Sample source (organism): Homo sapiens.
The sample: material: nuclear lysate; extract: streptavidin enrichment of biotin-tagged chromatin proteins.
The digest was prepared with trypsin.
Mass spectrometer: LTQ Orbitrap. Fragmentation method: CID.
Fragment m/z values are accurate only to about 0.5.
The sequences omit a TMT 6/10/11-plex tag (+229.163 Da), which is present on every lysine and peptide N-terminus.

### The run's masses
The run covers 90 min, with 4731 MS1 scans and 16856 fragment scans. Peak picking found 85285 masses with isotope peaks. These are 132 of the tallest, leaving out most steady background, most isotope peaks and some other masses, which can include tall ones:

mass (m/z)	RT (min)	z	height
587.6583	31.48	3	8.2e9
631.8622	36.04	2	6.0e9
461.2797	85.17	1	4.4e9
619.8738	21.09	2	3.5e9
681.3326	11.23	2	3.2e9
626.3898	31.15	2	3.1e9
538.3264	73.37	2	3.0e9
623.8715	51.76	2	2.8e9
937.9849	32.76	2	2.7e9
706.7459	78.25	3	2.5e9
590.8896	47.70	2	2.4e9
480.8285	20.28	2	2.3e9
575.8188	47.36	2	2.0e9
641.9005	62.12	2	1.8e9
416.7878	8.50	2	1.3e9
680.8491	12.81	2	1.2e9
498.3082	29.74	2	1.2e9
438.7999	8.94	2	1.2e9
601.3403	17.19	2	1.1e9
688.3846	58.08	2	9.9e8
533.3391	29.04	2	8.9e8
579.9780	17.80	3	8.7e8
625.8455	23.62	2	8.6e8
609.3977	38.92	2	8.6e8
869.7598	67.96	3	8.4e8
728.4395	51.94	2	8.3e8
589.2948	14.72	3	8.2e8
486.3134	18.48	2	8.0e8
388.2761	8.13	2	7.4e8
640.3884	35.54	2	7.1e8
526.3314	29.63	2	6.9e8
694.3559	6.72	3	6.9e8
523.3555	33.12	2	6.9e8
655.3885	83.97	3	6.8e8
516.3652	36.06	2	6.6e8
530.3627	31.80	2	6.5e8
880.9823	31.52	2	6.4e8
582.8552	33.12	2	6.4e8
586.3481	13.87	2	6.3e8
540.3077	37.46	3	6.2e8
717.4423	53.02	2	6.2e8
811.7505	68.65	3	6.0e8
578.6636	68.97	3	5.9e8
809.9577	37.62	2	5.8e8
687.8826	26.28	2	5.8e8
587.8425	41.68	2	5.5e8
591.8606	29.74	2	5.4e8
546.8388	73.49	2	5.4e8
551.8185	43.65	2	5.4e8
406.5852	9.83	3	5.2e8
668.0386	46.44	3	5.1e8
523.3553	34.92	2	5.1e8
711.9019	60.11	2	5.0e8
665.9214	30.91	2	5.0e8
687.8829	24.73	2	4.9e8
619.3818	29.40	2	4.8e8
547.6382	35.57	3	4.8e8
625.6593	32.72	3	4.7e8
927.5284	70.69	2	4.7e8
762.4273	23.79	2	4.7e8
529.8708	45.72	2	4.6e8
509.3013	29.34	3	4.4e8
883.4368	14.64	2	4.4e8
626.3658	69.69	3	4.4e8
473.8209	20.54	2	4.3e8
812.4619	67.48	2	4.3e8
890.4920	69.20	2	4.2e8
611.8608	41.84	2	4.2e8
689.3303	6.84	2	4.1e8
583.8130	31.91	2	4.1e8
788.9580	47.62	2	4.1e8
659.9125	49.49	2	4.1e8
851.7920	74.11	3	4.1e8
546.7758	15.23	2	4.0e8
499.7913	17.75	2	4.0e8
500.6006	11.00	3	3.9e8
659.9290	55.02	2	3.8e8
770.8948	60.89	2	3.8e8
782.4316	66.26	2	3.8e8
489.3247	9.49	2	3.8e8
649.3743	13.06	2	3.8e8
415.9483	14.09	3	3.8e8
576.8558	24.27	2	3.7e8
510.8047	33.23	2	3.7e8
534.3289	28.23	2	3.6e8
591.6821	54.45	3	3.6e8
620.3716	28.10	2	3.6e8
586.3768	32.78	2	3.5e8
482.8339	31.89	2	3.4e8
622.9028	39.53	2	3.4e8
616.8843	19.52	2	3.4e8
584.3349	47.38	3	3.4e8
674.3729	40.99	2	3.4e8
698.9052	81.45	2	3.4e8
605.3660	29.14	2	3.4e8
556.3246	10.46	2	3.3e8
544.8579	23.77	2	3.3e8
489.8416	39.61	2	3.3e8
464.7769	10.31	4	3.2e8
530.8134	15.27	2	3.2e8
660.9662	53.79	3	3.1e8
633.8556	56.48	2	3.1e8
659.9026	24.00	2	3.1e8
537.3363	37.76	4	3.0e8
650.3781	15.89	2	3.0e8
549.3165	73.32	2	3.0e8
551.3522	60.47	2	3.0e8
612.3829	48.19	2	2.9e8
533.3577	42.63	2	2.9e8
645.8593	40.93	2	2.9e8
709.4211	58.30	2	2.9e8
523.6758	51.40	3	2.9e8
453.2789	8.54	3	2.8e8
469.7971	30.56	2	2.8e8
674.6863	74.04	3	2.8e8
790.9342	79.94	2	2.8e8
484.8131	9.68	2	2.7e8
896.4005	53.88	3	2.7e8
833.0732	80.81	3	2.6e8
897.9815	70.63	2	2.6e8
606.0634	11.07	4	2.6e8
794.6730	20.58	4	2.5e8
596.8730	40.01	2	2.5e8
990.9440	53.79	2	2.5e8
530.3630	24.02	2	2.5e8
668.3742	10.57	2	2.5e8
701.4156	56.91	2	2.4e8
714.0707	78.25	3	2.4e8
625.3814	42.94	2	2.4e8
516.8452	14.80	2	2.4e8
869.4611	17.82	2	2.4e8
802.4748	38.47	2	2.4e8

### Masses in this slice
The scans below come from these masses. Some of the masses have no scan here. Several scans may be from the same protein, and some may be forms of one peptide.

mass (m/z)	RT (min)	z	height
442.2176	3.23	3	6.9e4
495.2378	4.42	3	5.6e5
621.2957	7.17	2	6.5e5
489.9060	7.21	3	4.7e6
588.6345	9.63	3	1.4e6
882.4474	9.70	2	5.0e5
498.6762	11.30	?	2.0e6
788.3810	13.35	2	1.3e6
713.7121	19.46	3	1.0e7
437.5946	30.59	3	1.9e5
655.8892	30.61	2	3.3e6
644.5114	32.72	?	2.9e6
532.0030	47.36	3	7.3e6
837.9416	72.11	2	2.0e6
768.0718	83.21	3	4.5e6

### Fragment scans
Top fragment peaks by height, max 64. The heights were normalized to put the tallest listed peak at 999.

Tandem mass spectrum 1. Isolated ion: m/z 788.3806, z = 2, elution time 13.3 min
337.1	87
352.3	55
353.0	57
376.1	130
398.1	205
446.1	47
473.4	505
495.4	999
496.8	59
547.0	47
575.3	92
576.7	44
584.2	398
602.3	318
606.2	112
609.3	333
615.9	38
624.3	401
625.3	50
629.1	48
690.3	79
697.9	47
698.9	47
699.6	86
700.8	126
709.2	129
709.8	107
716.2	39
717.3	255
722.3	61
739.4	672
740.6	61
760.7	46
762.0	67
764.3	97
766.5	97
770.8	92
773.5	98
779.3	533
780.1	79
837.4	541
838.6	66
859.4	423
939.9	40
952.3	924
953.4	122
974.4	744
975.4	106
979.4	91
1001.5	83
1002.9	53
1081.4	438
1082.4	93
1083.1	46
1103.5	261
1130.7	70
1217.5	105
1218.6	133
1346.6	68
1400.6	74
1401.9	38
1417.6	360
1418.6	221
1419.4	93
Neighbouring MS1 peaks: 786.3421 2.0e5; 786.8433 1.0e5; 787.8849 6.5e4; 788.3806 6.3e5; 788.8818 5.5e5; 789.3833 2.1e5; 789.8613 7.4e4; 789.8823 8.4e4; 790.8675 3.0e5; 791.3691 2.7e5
Suggested sequence: ESEFDDEPK and a sodium ion in place of a proton (+21.982 Da), position not fixed by the fragments
P(correct): 90%
Also possible: -
From: Thyroid hormone receptor-associated protein 3 (THRAP3, Q9Y2W1)
Assigned peaks: 376.1 [y1], 473.4 [y2], 624.3 [y3], 739.4 [y4], 1001.5 [y6], 1217.5 [y8], 609.3 [y8++], 446.1 [b2], 575.3 [b3], 837.4 [b5], 952.3 [b6], 1103.5 [b7], 606.2 [y3-H2O], 779.3 [precursor-H2O++], 625.3 [y3 isotope], 740.6 [y4 isotope], 838.6 [b5 isotope], 953.4 [b6 isotope]

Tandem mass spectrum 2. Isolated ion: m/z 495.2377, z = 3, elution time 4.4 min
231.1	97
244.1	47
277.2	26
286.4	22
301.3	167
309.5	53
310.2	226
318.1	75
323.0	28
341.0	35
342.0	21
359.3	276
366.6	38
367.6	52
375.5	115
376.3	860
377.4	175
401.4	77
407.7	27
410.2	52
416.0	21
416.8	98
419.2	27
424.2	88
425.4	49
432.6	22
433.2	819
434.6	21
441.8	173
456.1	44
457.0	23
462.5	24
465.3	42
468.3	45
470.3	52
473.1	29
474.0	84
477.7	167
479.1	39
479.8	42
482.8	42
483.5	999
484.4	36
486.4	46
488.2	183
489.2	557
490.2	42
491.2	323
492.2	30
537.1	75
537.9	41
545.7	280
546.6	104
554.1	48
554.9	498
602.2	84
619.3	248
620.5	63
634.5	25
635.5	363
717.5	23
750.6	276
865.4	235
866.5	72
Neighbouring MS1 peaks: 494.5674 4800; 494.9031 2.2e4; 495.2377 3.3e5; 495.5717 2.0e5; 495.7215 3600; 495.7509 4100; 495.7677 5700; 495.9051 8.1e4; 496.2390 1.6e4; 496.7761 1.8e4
Suggested sequence: EEM[Oxidation]DDQDK
P(correct): 99%
Also possible: -
From: Thyroid hormone receptor-associated protein 3 (THRAP3, Q9Y2W1)
Assigned peaks: 376.3 [y1], 491.2 [y2], 619.3 [y3], 310.2 [y3++], 488.2 [b2], 635.5 [b3], 750.6 [b4], 375.5 [b4++], 865.4 [b5], 433.2 [b5++], 554.9 [b7++], 424.2 [b5-H2O++], 545.7 [b7-H2O++], 489.2 [precursor-H2O+++], 377.4 [y1 isotope], 492.2 [y2 isotope], 620.5 [y3 isotope], 866.5 [b5 isotope]

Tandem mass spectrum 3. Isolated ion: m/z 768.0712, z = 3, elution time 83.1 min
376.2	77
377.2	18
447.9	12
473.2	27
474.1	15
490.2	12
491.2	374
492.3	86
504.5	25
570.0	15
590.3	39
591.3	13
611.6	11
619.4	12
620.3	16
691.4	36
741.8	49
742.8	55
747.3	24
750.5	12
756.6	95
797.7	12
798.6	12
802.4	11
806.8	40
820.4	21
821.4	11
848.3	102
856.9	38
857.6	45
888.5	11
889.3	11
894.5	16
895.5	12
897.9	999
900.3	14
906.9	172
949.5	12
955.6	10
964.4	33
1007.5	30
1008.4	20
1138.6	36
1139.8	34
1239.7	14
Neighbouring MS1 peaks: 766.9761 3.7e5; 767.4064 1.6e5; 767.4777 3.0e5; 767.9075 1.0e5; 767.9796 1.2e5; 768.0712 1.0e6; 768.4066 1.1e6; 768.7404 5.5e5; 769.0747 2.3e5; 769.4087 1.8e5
Suggested sequence: EFIQFLMTNEETVDK
P(correct): 99%
Also possible: -
From: Zinc finger protein 644 (ZNF644, Q9H582)
Assigned peaks: 376.2 [y1], 491.2 [y2], 590.3 [y3], 691.4 [y4], 820.4 [y5], 747.3 [b4], 1007.5 [b6], 1138.6 [b7], 741.8 [b10++], 856.9 [b12++], 906.9 [b13++], 473.2 [y2-H2O], 897.9 [b13-H2O++], 848.3 [b12-H2O++ or b12-NH3++], 377.2 [y1 isotope], 492.3 [y2 isotope], 821.4 [y5 isotope], 1008.4 [b6 isotope]

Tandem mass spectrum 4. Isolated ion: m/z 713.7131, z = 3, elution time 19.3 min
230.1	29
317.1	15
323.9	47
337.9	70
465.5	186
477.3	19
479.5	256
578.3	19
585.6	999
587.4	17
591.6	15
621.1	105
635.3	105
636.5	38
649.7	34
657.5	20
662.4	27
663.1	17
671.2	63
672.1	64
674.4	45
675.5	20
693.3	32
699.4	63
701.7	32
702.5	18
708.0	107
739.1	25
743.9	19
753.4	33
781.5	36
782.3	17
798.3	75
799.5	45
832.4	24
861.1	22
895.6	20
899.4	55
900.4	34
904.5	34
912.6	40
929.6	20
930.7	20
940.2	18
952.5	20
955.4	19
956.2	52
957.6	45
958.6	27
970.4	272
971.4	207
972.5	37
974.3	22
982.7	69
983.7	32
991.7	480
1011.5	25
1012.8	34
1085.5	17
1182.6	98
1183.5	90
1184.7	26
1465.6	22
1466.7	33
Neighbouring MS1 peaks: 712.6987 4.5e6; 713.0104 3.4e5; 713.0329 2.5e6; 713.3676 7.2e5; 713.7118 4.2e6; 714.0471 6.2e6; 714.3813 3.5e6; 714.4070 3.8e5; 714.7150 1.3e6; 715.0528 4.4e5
Suggested sequence: SKPWPDATYGTGSASR
P(correct): 99%
Also possible: -
From: Thyroid hormone receptor-associated protein 3 (THRAP3, Q9Y2W1)
Assigned peaks: 578.3 [y6], 635.3 [y7], 798.3 [y8], 899.4 [y9], 970.4 [y10], 1085.5 [y11], 1182.6 [y12], 1465.6 [y14], 317.1 [b1], 674.4 [b2], 337.9 [b2++], 957.6 [b4], 479.5 [b4++], 585.6 [b6++], 621.1 [b7++], 781.5 [b10++], 952.5 [y10-H2O], 662.4 [b8-H2O++], 708.0 [precursor-H2O+++], 675.5 [b2 isotope], 900.4 [y9 isotope], 958.6 [b4 isotope], 971.4 [y10 isotope], 1183.5 [y12 isotope]

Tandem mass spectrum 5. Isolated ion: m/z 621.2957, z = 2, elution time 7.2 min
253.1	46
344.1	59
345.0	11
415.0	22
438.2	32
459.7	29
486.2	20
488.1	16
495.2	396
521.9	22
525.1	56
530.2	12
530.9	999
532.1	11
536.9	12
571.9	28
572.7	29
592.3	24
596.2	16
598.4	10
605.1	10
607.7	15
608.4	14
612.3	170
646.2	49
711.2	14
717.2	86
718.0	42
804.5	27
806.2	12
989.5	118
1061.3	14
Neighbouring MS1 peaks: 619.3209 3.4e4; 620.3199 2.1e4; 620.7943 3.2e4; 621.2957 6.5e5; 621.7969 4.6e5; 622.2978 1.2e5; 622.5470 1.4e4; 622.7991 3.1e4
Suggested sequence: EESAASGGAAY
P(correct): 99%
Also possible: -
From: Thyroid hormone receptor-associated protein 3 (THRAP3, Q9Y2W1)
Assigned peaks: 253.1 [y2], 438.2 [y5], 525.1 [y6], 646.2 [b4], 717.2 [b5], 804.5 [b6], 989.5 [b9], 612.3 [precursor-H2O++]

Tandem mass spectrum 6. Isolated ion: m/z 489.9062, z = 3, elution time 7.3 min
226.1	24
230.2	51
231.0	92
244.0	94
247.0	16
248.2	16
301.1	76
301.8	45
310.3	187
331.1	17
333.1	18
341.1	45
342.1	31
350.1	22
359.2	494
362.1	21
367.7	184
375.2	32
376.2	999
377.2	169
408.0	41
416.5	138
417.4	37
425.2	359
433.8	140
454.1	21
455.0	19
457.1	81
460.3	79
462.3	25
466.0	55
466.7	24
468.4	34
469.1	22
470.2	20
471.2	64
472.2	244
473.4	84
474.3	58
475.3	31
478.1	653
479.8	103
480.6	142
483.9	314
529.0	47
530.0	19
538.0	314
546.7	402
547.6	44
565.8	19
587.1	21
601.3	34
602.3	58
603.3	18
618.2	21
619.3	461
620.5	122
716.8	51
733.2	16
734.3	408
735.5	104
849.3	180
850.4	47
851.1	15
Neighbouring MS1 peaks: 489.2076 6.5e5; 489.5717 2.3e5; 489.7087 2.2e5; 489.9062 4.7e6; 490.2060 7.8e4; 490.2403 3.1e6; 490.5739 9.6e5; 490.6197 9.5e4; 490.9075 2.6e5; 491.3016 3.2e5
Against scan 2, the neutral mass is about 15.99 Da lighter. Shared peaks include scan 2's y1 and y3. Shifted by that mass, divided by the ion's charge: that scan's b7++ to 546.7.
Suggested sequence: EEMDDQDK
P(correct): 95%
Also possible: -
From: Thyroid hormone receptor-associated protein 3 (THRAP3, Q9Y2W1)
Assigned peaks: 376.2 [y1], 619.3 [y3], 546.7 [b7++], 538.0 [b7-H2O++], 460.3 [a2], 310.3 [y3++ or b3++], 367.7 [y4++ or b4++], 425.2 [y5++ or b5++], 480.6 [b6-H2O++ or b6-NH3++], 734.3 [b4 or y4], 849.3 [b5 or y5], 483.9 [precursor-H2O+++], 377.2 [y1 isotope], 620.5 [y3 isotope]

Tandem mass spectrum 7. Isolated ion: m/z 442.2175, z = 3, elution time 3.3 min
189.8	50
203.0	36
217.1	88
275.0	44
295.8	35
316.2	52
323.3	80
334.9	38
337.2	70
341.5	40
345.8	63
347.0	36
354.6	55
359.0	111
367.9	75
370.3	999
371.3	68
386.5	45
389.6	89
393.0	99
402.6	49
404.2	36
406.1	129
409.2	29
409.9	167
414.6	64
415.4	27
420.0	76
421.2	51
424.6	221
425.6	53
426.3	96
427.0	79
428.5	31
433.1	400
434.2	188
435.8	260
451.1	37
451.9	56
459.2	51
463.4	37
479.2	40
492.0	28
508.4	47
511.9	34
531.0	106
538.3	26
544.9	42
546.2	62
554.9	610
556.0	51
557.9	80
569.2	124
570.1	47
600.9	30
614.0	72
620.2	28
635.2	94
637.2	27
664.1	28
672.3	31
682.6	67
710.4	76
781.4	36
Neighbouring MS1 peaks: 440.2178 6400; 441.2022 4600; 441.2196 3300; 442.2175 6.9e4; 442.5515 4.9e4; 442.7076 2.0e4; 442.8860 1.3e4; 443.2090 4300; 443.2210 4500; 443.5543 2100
Suggested sequence: no reliable match

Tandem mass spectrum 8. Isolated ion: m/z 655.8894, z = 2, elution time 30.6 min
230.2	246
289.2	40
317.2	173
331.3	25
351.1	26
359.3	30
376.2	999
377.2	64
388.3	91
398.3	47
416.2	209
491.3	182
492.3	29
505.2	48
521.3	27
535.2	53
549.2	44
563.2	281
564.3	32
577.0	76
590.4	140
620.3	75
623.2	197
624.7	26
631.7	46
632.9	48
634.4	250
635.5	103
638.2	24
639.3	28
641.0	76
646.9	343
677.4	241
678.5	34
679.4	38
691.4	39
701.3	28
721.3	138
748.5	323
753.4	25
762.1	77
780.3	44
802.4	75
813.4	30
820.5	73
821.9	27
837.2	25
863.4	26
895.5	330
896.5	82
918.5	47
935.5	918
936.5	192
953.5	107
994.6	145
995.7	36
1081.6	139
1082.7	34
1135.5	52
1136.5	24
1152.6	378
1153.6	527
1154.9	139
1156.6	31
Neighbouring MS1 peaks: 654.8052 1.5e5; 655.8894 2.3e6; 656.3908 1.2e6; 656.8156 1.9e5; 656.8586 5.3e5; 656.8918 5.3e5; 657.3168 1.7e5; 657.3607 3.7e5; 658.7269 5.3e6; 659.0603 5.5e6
Suggested sequence: SVFASVDK
P(correct): 99%
Also possible: -
From: Protein CLEC16A (CLEC16A, Q2KHT3)
Assigned peaks: 376.2 [y1], 491.3 [y2], 590.4 [y3], 677.4 [y4], 748.5 [y5], 895.5 [y6], 994.6 [y7], 317.2 [b1], 416.2 [b2], 563.2 [b3], 634.4 [b4], 721.3 [b5], 820.5 [b6], 935.5 [b7], 359.3 [y1-NH3], 398.3 [b2-H2O], 802.4 [b6-H2O], 289.2 [a1], 388.3 [a2], 646.9 [precursor-H2O++], 377.2 [y1 isotope], 492.3 [y2 isotope], 564.3 [b3 isotope], 635.5 [b4 isotope], 678.5 [y4 isotope], 896.5 [y6 isotope], 936.5 [b7 isotope], 995.7 [y7 isotope]

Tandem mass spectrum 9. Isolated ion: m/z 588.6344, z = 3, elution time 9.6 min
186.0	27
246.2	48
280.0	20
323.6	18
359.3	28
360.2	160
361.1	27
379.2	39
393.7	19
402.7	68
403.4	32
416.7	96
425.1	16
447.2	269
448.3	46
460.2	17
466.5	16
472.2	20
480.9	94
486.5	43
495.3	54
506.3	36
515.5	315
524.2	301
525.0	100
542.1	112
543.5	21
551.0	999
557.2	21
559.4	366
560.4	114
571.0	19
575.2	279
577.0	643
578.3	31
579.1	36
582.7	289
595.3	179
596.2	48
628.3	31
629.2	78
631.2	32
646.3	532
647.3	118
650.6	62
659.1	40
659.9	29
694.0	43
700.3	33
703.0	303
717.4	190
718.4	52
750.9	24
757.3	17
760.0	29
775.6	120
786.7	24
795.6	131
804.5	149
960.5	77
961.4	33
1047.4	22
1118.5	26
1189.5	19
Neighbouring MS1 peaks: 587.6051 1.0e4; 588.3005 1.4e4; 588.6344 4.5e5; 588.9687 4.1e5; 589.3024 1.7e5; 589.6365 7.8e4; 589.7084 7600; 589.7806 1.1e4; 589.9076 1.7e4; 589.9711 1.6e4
Suggested sequence: VMVSEGQSAAQSNAR
P(correct): 99%
Also possible: -
From: Nuclear receptor coactivator 6 (NCOA6, Q14686)
Assigned peaks: 246.2 [y2], 360.2 [y3], 447.2 [y4], 575.2 [y5], 646.3 [y6], 717.4 [y7], 359.3 [y7++], 402.7 [y8++], 495.3 [y10++], 460.2 [b2], 559.4 [b3], 416.7 [b6++], 960.5 [b7], 480.9 [b7++], 1047.4 [b8], 524.2 [b8++], 1189.5 [b10], 595.3 [b10++], 703.0 [b12++], 760.0 [b13++], 795.6 [b14++], 557.2 [y5-H2O], 629.2 [y6-NH3], 700.3 [y7-NH3], 515.5 [b8-H2O++], 750.9 [b13-H2O++], 551.0 [b9-H2O++ or y11-H2O++], 804.5 [y8 or a6], 582.7 [precursor-H2O+++], 361.1 [y3 isotope], 448.3 [y4 isotope], 560.4 [b3 isotope], 647.3 [y6 isotope], 961.4 [b7 isotope]

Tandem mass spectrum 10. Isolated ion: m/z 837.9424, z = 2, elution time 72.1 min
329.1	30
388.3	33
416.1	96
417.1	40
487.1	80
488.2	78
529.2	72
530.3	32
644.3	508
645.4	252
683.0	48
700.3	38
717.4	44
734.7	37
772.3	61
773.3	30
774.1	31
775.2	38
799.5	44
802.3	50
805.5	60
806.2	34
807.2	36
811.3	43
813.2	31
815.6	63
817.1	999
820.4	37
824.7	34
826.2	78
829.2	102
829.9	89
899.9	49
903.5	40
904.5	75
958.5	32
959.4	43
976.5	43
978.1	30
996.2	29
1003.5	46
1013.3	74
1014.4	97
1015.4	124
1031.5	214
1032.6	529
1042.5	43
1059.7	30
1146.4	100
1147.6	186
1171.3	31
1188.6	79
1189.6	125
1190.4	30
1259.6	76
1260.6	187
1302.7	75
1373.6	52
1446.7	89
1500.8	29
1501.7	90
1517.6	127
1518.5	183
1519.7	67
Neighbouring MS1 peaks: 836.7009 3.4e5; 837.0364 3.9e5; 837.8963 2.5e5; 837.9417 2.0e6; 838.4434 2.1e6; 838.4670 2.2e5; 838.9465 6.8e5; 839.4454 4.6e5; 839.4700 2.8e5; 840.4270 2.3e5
Suggested sequence: WLDQWTELAQR
P(correct): 99%
Also possible: -
From: Neurofibromin (NF1, P21359)
Assigned peaks: 487.1 [y4], 717.4 [y6], 903.5 [y7], 1031.5 [y8], 1146.4 [y9], 1259.6 [y10], 416.1 [b1], 529.2 [b2], 644.3 [b3], 772.3 [b4], 958.5 [b5], 1188.6 [b7], 1500.8 [b10], 700.3 [y6-NH3], 1014.4 [y8-NH3], 1042.5 [b6-NH3], 388.3 [a1], 829.2 [precursor-H2O++], 829.9 [precursor-NH3++], 530.3 [b2 isotope], 645.4 [b3 isotope], 773.3 [b4 isotope]

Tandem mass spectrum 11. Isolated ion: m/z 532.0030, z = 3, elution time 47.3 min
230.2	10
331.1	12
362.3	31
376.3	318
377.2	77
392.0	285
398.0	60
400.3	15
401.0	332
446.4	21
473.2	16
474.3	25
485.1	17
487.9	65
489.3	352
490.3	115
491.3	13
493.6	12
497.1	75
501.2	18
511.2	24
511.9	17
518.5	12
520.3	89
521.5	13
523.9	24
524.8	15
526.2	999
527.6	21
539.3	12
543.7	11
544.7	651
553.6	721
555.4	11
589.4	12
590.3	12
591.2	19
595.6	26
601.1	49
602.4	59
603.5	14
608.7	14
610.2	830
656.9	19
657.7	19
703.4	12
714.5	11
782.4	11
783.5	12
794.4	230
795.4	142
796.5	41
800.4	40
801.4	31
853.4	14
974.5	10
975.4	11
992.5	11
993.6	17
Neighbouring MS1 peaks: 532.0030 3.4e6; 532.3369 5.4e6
Suggested sequence: TPTPPAPTLLK
P(correct): 99%
Also possible: -
From: Nuclear receptor coactivator 6 (NCOA6, Q14686)
Assigned peaks: 376.3 [y1], 489.3 [y2], 602.4 [y3], 800.4 [y5], 401.0 [y5++], 362.3 [b5++], 794.4 [b6], 446.4 [b7++], 553.6 [b9++], 610.2 [b10++], 392.0 [y5-H2O++], 511.2 [b3-H2O], 487.9 [b8-H2O++], 526.2 [precursor-H2O+++], 377.2 [y1 isotope], 490.3 [y2 isotope], 603.5 [y3 isotope], 795.4 [b6 isotope]

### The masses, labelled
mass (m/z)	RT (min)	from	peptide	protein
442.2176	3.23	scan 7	unlabelled	-
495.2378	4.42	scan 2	EEM[Oxidation]DDQDK	THRAP3
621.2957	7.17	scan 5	EESAASGGAAY	THRAP3
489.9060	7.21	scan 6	EEMDDQDK	THRAP3
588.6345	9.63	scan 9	VMVSEGQSAAQSNAR	NCOA6
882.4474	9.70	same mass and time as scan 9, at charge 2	VMVSEGQSAAQSNAR	NCOA6
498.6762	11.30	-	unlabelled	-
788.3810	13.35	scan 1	ESEFDDEPK, carrying a sodium ion in place of a proton (+21.982 Da) at an undetermined site	THRAP3
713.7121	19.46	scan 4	SKPWPDATYGTGSASR	THRAP3
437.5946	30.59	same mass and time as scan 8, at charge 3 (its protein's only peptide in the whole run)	SVFASVDK	CLEC16A (rests on one peptide)
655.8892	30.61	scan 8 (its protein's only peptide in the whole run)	SVFASVDK	CLEC16A (rests on one peptide)
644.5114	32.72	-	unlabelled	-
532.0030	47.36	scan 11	TPTPPAPTLLK	NCOA6
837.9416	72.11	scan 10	WLDQWTELAQR	NF1
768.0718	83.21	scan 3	EFIQFLMTNEETVDK	ZNF644

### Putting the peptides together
- Scans 1, 2, 4, 5 and 6: 4 peptides of Thyroid hormone receptor-associated protein 3 (THRAP3, Q9Y2W1). These scans cover residues 220-235, 334-344, 428-435 and 443-451 of its 955 residues.
- Scans 9 and 11: 2 peptides of Nuclear receptor coactivator 6 (NCOA6, Q14686). These scans cover residues 1638-1652 and 1878-1888 of its 2063 residues.